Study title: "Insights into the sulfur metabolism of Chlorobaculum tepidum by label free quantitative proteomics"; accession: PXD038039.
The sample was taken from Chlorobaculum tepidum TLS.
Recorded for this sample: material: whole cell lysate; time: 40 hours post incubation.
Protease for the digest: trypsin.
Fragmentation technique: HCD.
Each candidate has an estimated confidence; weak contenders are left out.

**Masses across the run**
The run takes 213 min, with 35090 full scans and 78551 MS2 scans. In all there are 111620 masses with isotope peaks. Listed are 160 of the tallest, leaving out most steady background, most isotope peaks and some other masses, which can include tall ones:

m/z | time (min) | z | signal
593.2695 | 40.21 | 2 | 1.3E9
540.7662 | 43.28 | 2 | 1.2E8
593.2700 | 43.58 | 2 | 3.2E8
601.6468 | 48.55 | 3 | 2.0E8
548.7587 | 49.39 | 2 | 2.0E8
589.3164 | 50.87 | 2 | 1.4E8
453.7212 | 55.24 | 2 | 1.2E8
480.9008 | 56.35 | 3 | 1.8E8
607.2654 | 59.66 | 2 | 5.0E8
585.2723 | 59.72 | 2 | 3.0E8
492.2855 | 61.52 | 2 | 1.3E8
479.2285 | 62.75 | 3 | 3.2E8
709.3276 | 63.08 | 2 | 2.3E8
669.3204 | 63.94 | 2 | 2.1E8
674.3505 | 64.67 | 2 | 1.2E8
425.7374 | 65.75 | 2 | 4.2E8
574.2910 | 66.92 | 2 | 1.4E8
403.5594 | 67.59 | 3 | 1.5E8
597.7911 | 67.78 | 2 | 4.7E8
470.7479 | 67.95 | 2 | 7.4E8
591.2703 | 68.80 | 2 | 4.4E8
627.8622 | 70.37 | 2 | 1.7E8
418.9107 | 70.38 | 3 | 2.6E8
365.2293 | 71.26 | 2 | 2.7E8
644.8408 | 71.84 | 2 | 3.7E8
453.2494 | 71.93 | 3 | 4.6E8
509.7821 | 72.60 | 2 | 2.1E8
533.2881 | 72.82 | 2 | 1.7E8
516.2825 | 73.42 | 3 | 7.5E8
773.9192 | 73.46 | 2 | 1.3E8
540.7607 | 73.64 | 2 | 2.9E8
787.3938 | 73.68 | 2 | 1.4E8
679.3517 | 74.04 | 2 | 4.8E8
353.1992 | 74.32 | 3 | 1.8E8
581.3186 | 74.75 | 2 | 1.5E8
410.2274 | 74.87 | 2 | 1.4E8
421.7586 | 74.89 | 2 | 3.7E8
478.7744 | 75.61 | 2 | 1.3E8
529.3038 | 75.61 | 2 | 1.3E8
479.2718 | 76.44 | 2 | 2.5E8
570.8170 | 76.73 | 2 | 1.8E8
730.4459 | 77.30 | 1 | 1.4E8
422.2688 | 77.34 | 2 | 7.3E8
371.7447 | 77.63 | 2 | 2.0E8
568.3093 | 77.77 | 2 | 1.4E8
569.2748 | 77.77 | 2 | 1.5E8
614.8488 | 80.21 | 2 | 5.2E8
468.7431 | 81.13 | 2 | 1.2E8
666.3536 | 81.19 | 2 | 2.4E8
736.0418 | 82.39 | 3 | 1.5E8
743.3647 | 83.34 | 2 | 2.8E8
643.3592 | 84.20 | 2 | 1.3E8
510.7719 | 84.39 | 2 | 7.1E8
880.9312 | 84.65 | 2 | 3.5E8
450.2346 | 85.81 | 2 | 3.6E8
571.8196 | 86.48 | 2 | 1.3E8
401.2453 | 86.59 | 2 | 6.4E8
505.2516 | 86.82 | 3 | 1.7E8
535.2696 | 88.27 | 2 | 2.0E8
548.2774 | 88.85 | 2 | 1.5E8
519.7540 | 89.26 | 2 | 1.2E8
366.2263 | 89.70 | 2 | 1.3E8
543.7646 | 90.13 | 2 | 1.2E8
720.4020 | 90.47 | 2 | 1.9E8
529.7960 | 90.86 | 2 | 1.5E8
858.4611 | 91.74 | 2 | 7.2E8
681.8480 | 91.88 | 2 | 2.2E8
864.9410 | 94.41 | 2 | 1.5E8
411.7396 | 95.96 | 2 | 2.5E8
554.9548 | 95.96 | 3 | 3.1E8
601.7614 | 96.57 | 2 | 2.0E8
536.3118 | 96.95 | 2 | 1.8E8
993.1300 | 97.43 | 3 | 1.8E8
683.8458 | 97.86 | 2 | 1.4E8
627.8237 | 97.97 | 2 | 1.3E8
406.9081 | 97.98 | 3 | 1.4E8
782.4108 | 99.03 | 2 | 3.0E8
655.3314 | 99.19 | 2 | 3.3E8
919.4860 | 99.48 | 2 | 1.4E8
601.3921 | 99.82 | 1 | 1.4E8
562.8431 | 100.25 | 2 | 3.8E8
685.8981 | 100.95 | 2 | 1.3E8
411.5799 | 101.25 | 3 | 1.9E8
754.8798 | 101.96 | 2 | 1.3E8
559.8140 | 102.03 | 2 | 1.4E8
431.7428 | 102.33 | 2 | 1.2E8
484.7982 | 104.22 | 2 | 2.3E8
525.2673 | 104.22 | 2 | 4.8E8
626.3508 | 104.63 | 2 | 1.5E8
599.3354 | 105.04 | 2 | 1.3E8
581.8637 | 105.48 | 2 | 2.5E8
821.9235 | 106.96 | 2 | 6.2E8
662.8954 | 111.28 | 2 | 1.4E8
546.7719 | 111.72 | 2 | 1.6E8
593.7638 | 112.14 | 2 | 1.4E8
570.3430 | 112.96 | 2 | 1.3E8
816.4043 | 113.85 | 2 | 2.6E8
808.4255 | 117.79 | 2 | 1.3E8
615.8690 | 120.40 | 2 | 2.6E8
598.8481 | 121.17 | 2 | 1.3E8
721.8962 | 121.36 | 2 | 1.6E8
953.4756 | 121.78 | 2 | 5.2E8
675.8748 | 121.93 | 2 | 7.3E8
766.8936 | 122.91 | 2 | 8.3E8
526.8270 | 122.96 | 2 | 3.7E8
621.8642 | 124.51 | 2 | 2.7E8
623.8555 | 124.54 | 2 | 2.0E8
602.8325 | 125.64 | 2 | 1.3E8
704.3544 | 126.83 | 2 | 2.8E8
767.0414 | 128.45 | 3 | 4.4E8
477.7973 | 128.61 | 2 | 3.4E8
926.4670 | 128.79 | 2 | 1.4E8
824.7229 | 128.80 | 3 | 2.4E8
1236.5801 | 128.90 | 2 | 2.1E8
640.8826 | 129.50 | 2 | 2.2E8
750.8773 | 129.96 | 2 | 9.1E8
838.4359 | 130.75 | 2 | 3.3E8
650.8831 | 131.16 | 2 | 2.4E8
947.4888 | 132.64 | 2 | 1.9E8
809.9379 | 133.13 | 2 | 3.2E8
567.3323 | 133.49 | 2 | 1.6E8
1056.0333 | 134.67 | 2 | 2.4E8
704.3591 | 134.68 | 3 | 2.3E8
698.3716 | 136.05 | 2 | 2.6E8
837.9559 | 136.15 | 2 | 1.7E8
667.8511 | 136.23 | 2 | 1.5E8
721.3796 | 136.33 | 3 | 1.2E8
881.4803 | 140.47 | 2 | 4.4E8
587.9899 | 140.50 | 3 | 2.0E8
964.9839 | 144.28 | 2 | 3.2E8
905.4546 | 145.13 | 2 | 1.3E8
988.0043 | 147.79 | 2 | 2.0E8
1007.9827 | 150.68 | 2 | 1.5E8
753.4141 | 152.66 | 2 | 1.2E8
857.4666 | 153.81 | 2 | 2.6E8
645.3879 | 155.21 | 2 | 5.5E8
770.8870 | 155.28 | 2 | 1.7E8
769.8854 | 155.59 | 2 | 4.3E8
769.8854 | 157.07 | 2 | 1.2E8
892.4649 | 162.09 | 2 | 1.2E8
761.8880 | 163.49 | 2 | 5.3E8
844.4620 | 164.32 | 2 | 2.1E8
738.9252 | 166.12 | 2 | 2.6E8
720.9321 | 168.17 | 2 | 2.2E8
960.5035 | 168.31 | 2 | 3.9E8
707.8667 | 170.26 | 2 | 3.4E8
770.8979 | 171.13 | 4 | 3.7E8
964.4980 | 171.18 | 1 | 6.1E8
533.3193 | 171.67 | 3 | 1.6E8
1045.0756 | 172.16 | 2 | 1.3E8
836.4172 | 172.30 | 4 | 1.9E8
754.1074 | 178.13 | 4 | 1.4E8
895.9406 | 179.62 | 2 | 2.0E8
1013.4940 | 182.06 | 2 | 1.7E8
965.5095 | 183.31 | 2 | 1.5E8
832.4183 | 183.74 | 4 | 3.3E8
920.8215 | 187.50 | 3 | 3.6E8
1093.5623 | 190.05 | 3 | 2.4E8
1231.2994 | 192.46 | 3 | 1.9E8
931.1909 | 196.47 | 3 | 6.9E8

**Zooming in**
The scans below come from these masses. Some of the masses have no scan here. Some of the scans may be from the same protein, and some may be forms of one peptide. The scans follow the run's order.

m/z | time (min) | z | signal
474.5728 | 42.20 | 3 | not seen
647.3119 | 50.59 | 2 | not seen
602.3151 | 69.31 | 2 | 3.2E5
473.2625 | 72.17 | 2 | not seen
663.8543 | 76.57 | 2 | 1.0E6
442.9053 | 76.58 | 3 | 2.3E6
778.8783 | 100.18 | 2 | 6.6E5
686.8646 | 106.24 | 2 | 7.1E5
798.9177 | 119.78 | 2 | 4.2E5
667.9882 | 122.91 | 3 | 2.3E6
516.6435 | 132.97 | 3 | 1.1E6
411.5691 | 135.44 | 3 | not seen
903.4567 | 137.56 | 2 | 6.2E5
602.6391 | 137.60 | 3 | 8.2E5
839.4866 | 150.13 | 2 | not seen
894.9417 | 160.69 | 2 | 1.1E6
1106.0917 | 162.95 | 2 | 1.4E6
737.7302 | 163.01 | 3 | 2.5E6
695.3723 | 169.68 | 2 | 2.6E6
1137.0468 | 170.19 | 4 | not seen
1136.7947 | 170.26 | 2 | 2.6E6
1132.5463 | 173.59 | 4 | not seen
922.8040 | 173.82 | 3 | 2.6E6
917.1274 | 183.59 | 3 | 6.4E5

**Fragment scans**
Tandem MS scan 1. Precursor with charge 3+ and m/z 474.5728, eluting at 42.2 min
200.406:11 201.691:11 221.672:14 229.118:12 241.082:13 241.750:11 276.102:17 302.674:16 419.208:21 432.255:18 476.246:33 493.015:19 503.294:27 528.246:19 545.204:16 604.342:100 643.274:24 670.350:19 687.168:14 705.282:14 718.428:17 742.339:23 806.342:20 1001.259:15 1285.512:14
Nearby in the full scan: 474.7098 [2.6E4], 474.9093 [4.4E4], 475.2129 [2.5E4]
Likeliest peptide: M(ox)QEASAAITAERK
Assignment confidence: strong, 90%
Ions assigned: 432.255: y3, 503.294: y4, 604.342: y5, 302.674: y5²⁺, 276.102: b2, 705.282: b7, 545.204: b5-H2O

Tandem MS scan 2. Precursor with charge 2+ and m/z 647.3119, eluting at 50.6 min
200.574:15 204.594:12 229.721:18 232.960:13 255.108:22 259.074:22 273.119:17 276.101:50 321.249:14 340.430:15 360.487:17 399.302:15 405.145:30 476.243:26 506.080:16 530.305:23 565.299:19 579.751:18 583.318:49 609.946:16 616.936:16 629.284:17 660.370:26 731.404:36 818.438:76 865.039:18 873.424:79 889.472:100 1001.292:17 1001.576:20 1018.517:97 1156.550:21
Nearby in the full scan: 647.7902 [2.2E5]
Likeliest peptide: M(ox)QEASAAITAER
Assignment confidence: very strong, 99%
Ions assigned: 476.243: y4, 660.370: y6, 731.404: y7, 818.438: y8, 889.472: y9, 1018.517: y10, 276.101: b2, 405.145: b3, 259.074: b2-NH3

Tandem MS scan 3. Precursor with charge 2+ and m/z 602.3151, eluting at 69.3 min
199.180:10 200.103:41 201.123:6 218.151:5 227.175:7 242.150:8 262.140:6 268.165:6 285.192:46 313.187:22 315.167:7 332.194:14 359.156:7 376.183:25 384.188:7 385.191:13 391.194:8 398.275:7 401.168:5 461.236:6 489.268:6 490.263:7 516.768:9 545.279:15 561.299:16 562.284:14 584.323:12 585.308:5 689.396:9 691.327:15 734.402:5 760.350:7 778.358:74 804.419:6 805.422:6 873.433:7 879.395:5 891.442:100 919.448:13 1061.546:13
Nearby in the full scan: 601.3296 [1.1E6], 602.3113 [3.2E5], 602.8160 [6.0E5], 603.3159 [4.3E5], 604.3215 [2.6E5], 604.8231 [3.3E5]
Likeliest peptide: AAGILSETENAK
Assignment confidence: very strong, 99%
Ions assigned: 218.151: y2, 332.194: y3, 461.236: y4, 562.284: y5, 691.327: y6, 778.358: y7, 891.442: y8, 1061.546: y10, 200.103: b3, 313.187: b4, 201.123: y2-NH3, 315.167: y3-NH3, 760.350: y7-H2O, 873.433: y8-H2O, 285.192: a4, 199.180: internal IL-CO, 227.175: internal IL, 242.150: internal AGI

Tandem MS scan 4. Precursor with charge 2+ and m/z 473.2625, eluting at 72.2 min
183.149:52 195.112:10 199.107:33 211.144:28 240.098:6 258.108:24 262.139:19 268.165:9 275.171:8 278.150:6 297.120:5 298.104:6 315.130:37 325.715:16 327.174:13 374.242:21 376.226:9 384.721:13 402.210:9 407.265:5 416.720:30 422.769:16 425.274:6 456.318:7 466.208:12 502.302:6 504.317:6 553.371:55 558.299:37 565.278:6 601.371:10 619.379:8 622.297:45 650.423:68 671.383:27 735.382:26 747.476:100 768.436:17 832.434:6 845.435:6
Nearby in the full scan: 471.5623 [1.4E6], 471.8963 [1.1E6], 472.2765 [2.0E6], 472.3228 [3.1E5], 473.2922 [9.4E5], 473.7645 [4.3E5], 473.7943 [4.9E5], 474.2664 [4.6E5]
Likeliest peptide: IPLGVGSM(ox)R
Assignment confidence: very strong, 99%
Ions assigned: 466.208: y4, 565.278: y5, 622.297: y6, 735.382: y7, 832.434: y8, 416.720: y8²⁺, 211.144: b2, 402.210: y4-CH4SO, 558.299: y6-CH4SO, 671.383: y7-CH4SO, 768.436: y8-CH4SO, 384.721: y8-CH4SO²⁺, 183.149: a2, 268.165: internal PLG
Looks chimeric with: TPPPPPLVK (2+, m/z 473.29): 199.107: b2, 456.318: y4, 553.371: y5, 650.423: y6, 747.476: y7

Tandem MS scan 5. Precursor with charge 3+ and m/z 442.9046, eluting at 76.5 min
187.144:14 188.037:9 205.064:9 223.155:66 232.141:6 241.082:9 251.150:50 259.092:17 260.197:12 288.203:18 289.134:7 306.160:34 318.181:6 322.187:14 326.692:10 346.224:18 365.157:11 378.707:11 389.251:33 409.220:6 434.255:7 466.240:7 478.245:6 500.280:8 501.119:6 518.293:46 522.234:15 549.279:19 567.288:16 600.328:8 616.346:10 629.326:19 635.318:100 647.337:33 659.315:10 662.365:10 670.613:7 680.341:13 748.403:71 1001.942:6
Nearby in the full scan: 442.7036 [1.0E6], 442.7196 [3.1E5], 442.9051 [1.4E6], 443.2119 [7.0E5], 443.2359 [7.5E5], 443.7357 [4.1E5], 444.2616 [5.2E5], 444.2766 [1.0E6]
Likeliest peptide: ALHSGTLEETIR
Assignment confidence: very strong, 99%
Ions assigned: 288.203: y2, 389.251: y3, 518.293: y4, 647.337: y5, 322.187: b3, 409.220: b4, 466.240: b5, 567.288: b6, 500.280: y4-H2O, 629.326: y5-H2O, 549.279: b6-H2O, 662.365: b7-H2O

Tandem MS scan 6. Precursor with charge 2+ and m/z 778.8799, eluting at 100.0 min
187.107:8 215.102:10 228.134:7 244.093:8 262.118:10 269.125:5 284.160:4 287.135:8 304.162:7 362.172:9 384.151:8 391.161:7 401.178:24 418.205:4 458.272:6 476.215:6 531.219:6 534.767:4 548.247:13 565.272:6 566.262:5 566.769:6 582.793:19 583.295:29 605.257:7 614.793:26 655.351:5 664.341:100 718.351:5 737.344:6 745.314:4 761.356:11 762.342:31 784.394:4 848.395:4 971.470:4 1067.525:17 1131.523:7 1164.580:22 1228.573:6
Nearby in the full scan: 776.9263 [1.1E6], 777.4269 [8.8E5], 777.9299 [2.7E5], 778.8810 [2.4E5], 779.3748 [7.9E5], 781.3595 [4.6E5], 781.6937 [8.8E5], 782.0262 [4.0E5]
Likeliest peptide: GIGTPPWENM(ox)PVSR
Assignment confidence: strong, 90%
Ions assigned: 458.272: y4, 848.395: y7, 1131.523: y9, 566.262: y9²⁺, 1228.573: y10, 614.793: y10²⁺, 228.134: b3, 655.351: y6-CH4SO, 784.394: y7-CH4SO, 1067.525: y9-CH4SO, 1164.580: y10-CH4SO, 582.793: y10-CH4SO²⁺

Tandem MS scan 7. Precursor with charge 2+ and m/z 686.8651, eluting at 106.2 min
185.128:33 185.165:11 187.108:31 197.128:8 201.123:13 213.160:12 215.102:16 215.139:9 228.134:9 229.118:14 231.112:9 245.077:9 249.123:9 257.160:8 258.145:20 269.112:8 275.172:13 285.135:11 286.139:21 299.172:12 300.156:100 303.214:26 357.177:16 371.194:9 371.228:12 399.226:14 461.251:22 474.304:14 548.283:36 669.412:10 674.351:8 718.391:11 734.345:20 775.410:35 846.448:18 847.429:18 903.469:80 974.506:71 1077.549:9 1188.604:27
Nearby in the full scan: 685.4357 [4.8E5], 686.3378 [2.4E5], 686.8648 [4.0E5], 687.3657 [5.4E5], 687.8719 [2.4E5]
Likeliest peptide: AIDVAGAGGISWQK
Assignment confidence: very strong, 99%
Ions assigned: 275.172: y2, 461.251: y3, 548.283: y4, 718.391: y6, 775.410: y7, 846.448: y8, 903.469: y9, 974.506: y10, 1188.604: y12, 185.128: b2, 300.156: b3, 399.226: b4, 257.160: y2-H2O, 258.145: y2-NH3, 371.228: a4, 187.108: internal DV-CO, 201.123: internal IS, 215.102: internal DV, 228.134: internal VAG, 229.118: internal ID, 286.139: internal DVA, 299.172: internal VAGA

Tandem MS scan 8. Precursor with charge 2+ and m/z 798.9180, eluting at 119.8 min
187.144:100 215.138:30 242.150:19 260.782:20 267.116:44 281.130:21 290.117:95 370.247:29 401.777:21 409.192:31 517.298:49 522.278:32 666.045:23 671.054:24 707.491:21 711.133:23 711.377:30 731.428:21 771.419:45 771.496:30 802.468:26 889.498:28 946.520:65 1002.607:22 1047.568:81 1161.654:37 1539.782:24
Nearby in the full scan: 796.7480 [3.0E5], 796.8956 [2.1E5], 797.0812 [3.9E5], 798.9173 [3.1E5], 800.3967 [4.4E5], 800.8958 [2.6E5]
Likeliest peptide: AAM(ox)FLTGSATIEQLK
Assignment confidence: very strong, 99%
Ions assigned: 517.298: y4, 731.428: y6, 802.468: y7, 889.498: y8, 946.520: y9, 1047.568: y10, 290.117: b3, 370.247: y3-H2O

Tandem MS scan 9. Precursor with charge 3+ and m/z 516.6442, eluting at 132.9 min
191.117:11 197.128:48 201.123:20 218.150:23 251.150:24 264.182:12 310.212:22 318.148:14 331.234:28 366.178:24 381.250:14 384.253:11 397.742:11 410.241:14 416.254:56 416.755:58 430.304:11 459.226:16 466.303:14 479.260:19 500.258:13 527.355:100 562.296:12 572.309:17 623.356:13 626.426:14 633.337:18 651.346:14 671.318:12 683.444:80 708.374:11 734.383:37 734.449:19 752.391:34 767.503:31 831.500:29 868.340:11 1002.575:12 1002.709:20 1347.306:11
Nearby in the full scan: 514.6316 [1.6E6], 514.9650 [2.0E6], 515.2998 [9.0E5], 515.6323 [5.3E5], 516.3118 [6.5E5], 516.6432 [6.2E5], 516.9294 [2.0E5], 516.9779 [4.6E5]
Likeliest peptide: LHDITATIGVPVIAK
Assignment confidence: very strong, 99%
Ions assigned: 218.150: y2, 331.234: y3, 430.304: y4, 527.355: y5, 264.182: y5²⁺, 626.426: y6, 683.444: y7, 251.150: b2, 366.178: b3, 479.260: b4, 651.346: b6, 752.391: b7, 201.123: y2-NH3, 562.296: b5-H2O, 633.337: b6-H2O, 734.383: b7-H2O, 197.128: internal VP, 310.212: internal PVI, 381.250: internal PVIA

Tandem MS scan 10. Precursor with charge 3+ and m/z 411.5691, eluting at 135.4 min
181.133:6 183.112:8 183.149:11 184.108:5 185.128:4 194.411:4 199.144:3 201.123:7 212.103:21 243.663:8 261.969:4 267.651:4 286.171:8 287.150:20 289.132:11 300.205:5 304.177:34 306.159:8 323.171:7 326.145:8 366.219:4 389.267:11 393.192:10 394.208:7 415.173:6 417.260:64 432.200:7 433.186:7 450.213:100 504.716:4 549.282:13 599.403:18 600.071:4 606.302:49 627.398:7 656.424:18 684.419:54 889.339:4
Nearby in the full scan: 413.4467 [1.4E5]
Likeliest peptide: FRIPLGVGSMR
Assignment confidence: very strong, 99%
Ions assigned: 306.159: y2, 393.192: y3, 450.213: y4, 549.282: y5, 606.302: y6, 304.177: b2, 417.260: b3, 627.398: b5, 684.419: b6, 289.132: y2-NH3, 432.200: y4-H2O, 433.186: y4-NH3, 287.150: b2-NH3, 389.267: a3, 599.403: a5, 656.424: a6

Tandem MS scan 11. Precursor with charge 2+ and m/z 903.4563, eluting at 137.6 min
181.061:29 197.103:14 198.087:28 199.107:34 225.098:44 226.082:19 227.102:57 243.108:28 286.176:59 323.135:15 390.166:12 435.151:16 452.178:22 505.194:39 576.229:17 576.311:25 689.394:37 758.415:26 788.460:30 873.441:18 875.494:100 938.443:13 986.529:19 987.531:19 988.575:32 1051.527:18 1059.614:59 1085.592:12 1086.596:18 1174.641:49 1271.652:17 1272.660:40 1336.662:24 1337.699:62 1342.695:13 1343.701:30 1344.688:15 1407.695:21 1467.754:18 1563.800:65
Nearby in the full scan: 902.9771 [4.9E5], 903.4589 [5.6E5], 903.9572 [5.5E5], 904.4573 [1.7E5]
Likeliest peptide: QNPEYDALSVISSGGIR
Assignment confidence: very strong, 99%
Ions assigned: 576.311: y6, 689.394: y7, 788.460: y8, 875.494: y9, 988.575: y10, 1059.614: y11, 1174.641: y12, 1337.699: y13, 1563.800: y15, 243.108: b2, 225.098: b2-H2O, 226.082: b2-NH3, 323.135: b3-NH3, 452.178: b4-NH3, 199.107: internal PE-CO, 227.102: internal PE, 390.166: internal PEY, 505.194: internal PEYD, 576.229: internal PEYDA

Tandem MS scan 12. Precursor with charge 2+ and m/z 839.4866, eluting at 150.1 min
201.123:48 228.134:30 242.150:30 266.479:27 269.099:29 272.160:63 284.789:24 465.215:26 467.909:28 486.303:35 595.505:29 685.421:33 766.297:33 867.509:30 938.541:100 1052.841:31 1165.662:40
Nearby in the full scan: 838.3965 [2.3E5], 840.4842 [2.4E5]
Likeliest peptide: SIALGANIAASAQHLLK
Assignment confidence: strong, 90%
Ions assigned: 867.509: y8, 938.541: y9, 1165.662: y11, 201.123: b2, 272.160: b3, 228.134: internal NI, 242.150: internal ALG

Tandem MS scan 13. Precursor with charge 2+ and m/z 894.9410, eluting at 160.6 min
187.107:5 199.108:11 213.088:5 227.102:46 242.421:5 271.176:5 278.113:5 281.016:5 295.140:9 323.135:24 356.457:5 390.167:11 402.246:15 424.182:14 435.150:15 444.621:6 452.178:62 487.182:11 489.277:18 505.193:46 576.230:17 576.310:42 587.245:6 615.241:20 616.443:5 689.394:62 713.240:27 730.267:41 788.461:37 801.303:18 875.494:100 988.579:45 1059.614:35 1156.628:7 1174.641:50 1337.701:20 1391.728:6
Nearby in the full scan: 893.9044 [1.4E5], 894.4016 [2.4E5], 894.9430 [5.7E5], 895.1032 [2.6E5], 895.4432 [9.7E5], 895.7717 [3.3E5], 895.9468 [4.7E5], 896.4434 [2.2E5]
Relative to scan 11, this peptide measures about 17.03 Da lighter. Recurring here: that scan's y6, y7, y8, y9, y10, y11, y12 and y13.
Likeliest peptide: (pyro)-QNPEYDALSVISSGGIR
Assignment confidence: very strong, 99%
Ions assigned: 402.246: y4, 489.277: y5, 576.310: y6, 689.394: y7, 788.461: y8, 875.494: y9, 988.579: y10, 1059.614: y11, 1174.641: y12, 1337.701: y13, 323.135: b3, 452.178: b4, 615.241: b5, 730.267: b6, 801.303: b7, 271.176: y2-NH3, 1156.628: y12-H2O, 435.150: b4-NH3, 713.240: b6-NH3, 295.140: a3, 424.182: a4, 587.245: a5, 187.107: internal SV, 199.108: internal PE-CO, 227.102: internal PE, 390.167: internal PEY, 505.193: internal PEYD, 576.230: internal PEYDA

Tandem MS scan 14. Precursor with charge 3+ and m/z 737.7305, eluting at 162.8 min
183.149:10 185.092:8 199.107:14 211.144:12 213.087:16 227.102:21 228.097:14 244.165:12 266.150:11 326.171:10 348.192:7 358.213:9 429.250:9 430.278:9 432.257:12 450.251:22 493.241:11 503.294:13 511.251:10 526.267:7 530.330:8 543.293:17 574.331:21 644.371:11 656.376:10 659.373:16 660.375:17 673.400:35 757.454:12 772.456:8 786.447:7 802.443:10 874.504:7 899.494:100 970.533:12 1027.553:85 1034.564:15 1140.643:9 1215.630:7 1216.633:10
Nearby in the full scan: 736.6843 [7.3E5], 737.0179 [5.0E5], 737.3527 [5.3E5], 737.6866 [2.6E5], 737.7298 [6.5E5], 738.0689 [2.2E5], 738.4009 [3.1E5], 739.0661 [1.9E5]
Likeliest peptide: SSAPSVPIFANIGAPEVAAGLSR
Assignment confidence: strong, 90%
Ions assigned: 432.257: y4, 503.294: y5, 574.331: y6, 673.400: y7, 802.443: y8, 899.494: y9, 450.251: y9²⁺, 970.533: y10, 1027.553: y11, 1140.643: y12, 358.213: y3-NH3, 656.376: y7-NH3, 228.097: b3-H2O, 511.251: b6-H2O, 183.149: internal PI-CO, 185.092: internal PS, 199.107: internal PE-CO, 211.144: internal PI, 227.102: internal PE, 326.171: internal PEV, 429.250: internal PIFA, 543.293: internal PIFAN

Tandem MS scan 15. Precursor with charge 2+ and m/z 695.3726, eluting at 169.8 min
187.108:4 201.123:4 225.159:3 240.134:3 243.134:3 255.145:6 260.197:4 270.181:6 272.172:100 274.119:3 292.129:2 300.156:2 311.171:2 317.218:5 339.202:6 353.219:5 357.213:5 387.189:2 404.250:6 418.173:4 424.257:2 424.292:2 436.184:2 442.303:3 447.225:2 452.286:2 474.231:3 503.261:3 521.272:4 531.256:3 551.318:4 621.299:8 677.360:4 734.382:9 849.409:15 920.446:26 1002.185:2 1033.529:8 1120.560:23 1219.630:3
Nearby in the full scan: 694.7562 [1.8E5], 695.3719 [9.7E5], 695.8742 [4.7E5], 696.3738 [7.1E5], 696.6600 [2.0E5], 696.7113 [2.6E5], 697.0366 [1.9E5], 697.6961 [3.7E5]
Likeliest peptide: GLVSLADIFSDPR
Assignment confidence: very strong, 99%
Ions assigned: 272.172: y2, 474.231: y4, 621.299: y5, 734.382: y6, 849.409: y7, 920.446: y8, 1033.529: y9, 1120.560: y10, 1219.630: y11, 270.181: b3, 357.213: b4, 255.145: y2-NH3, 339.202: b4-H2O, 452.286: b5-H2O, 187.108: internal VS, 201.123: internal SL, 300.156: internal LAD, 387.189: internal SLAD, 447.225: internal ADIF

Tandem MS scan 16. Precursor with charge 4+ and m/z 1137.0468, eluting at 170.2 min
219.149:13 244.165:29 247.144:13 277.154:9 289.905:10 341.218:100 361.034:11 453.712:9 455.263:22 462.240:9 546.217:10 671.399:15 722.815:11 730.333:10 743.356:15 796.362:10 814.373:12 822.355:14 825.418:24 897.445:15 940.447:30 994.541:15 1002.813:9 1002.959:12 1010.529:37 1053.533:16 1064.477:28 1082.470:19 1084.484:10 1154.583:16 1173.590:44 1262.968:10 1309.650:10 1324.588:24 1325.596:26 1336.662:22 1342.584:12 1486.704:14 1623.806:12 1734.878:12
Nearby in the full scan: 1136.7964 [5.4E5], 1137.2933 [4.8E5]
Likeliest peptide: FVLLHDDGIYYIDGLPYPSHQEGWLEPSM(ox)TIDNQQNPPK as its M+2 isotope
Assignment confidence: strong, 85%
Ions assigned: 244.165: y2, 341.218: y3, 455.263: y4, 825.418: y7, 940.447: y8, 1053.533: y9, 1154.583: y10, 743.356: y13²⁺, 247.144: b2, 897.445: b8, 1010.529: b9, 1173.590: b10, 1336.662: b11, 1734.878: b15, 219.149: a2, 277.154: internal IY

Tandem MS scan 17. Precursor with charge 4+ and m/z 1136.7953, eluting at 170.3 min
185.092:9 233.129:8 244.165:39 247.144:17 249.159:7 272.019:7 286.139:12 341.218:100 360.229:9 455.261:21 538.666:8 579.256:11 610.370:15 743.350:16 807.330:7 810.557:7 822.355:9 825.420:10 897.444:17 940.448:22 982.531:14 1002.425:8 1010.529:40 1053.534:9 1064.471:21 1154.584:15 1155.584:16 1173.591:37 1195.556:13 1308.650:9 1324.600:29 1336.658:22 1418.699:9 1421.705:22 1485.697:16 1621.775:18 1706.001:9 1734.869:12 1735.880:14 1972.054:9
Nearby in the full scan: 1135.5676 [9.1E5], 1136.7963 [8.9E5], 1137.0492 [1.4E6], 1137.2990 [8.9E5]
Likeliest peptide: FVLLHDDGIYYIDGLPYPSHQEGWLEPSM(ox)TIDNQQNPPK as its M+1 isotope
Assignment confidence: strong, 85%
Ions assigned: 244.165: y2, 341.218: y3, 455.261: y4, 825.420: y7, 940.448: y8, 1053.534: y9, 1154.584: y10, 1485.697: y13, 743.350: y13²⁺, 247.144: b2, 360.229: b3, 610.370: b5, 897.444: b8, 1010.529: b9, 1173.591: b10, 1336.658: b11, 1621.775: b14, 1734.869: b15, 1421.705: y13-CH4SO, 1155.584: b10-H2O, 982.531: a9, 185.092: internal PS, 286.139: internal DGI, 1735.880: b15 13C

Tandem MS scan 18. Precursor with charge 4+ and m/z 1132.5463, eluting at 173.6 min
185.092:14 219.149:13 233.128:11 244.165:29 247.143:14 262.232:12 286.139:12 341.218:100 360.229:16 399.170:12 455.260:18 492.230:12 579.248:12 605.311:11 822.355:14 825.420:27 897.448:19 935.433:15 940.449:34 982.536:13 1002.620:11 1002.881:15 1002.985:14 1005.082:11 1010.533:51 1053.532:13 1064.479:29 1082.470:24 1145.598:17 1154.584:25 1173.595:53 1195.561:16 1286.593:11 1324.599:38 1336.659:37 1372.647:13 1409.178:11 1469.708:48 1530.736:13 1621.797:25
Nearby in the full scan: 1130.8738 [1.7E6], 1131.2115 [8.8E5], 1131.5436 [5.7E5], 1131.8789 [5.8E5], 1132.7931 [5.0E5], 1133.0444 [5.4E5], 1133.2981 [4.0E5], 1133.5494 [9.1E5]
Likeliest peptide: FVLLHDDGIYYIDGLPYPSHQEGWLEPSMTIDNQQNPPK
Assignment confidence: strong, 90%
Ions assigned: 244.165: y2, 341.218: y3, 455.260: y4, 825.420: y7, 940.449: y8, 1053.532: y9, 1154.584: y10, 1372.647: y12, 1469.708: y13, 247.143: b2, 360.229: b3, 897.448: b8, 1010.533: b9, 1173.595: b10, 1336.659: b11, 1621.797: b14, 219.149: a2, 982.536: a9, 1145.598: a10, 185.092: internal PS, 286.139: internal DGI, 579.248: internal PSHQE

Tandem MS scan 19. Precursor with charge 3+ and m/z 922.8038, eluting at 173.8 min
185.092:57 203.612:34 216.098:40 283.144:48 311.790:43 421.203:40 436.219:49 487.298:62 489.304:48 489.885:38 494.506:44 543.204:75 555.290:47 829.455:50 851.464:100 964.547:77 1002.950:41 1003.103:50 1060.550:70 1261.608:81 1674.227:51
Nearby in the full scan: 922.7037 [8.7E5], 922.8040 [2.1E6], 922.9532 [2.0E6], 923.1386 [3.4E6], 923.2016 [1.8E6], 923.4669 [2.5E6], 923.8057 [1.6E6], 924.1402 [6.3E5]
Likeliest peptide: QIGPGFYPSLPSENDSILSQFQTLK
Assignment confidence: weak, 60%
Ions assigned: 489.304: y4, 851.464: y7, 964.547: y8, 1060.550: b10, 436.219: b5-NH3, 543.204: internal PSEND

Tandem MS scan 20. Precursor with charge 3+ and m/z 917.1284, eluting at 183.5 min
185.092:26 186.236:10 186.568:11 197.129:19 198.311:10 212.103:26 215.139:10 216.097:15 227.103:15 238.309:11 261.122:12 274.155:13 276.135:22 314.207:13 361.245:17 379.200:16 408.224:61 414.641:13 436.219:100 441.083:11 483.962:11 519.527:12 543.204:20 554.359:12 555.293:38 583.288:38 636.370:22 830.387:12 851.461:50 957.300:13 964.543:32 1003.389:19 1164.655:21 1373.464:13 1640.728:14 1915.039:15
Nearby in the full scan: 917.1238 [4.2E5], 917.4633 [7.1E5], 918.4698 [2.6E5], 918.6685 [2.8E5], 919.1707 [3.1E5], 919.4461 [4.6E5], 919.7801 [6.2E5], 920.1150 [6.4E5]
Likeliest peptide: (pyro)-QIGPGFYPSLPSENDSILSQFQTLK
Assignment confidence: strong, 90%
Ions assigned: 361.245: y3, 636.370: y5, 851.461: y7, 964.543: y8, 1164.655: y10, 379.200: b4, 436.219: b5, 583.288: b6, 197.129: a2, 408.224: a5, 555.293: a6, 185.092: internal PS, 212.103: internal GPG, 215.139: internal TL, 216.097: internal SQ, 261.122: internal YP, 276.135: internal QF, 314.207: internal SIL, 543.204: internal PSEND

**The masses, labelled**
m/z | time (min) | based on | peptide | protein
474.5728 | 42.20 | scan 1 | M(ox)QEASAAITAERK | fni
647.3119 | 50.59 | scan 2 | M(ox)QEASAAITAER | fni
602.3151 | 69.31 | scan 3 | AAGILSETENAK | CRISPR-associated protein, CT1972 family (Q8KB26)
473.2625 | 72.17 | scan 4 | IPLGVGSM(ox)R | fni
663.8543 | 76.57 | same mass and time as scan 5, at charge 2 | ALHSGTLEETIR | fni
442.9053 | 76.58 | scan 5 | ALHSGTLEETIR | fni
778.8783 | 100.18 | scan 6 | GIGTPPWENM(ox)PVSR | CRISPR-associated protein, CT1972 family (Q8KB26)
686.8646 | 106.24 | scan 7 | AIDVAGAGGISWQK | fni
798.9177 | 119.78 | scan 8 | AAM(ox)FLTGSATIEQLK | fni
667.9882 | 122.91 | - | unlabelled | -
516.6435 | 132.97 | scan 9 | LHDITATIGVPVIAK | fni
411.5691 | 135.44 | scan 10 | FRIPLGVGSMR | fni
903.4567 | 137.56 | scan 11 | QNPEYDALSVISSGGIR | fni
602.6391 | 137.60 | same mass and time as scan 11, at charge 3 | QNPEYDALSVISSGGIR | fni
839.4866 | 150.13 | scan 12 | SIALGANIAASAQHLLK | fni
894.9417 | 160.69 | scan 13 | (pyro)-QNPEYDALSVISSGGIR | fni
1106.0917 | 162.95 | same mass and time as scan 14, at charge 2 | SSAPSVPIFANIGAPEVAAGLSR | fni
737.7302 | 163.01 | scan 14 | SSAPSVPIFANIGAPEVAAGLSR | fni
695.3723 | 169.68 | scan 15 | GLVSLADIFSDPR | CRISPR-associated protein, CT1972 family (Q8KB26)
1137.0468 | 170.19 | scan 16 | FVLLHDDGIYYIDGLPYPSHQEGWLEPSM(ox)TIDNQQNPPK as its M+2 isotope | CRISPR-associated protein, CT1972 family (Q8KB26)
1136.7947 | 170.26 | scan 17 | FVLLHDDGIYYIDGLPYPSHQEGWLEPSM(ox)TIDNQQNPPK as its M+1 isotope | CRISPR-associated protein, CT1972 family (Q8KB26)
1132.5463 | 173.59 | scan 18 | FVLLHDDGIYYIDGLPYPSHQEGWLEPSMTIDNQQNPPK | CRISPR-associated protein, CT1972 family (Q8KB26)
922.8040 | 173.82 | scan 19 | QIGPGFYPSLPSENDSILSQFQTLK (uncertain) | CRISPR-associated protein, CT1972 family (Q8KB26), if the peptide is right
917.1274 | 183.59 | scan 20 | (pyro)-QIGPGFYPSLPSENDSILSQFQTLK | CRISPR-associated protein, CT1972 family (Q8KB26)

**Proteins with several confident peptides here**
- Scans 1, 2, 4, 5, 7, 8, 9, 10, 11, 12, 13 and 14: 11 peptides of Isopentenyl-diphosphate delta-isomerase (fni, Q8KFR5). These scans cover residues 1-13, 93-103, 120-142, 183-197, 218-231, 275-291, 299-327 and 335-349 of its 357 residues.
- Scans 3, 6, 15, 16, 17, 18 and 20: 5 peptides of CRISPR-associated protein, CT1972 family (CT1972, Q8KB26). These scans cover residues 19-31, 111-147, 233-246 and 268-306 of its 530 residues. Scan 19 may belong here too.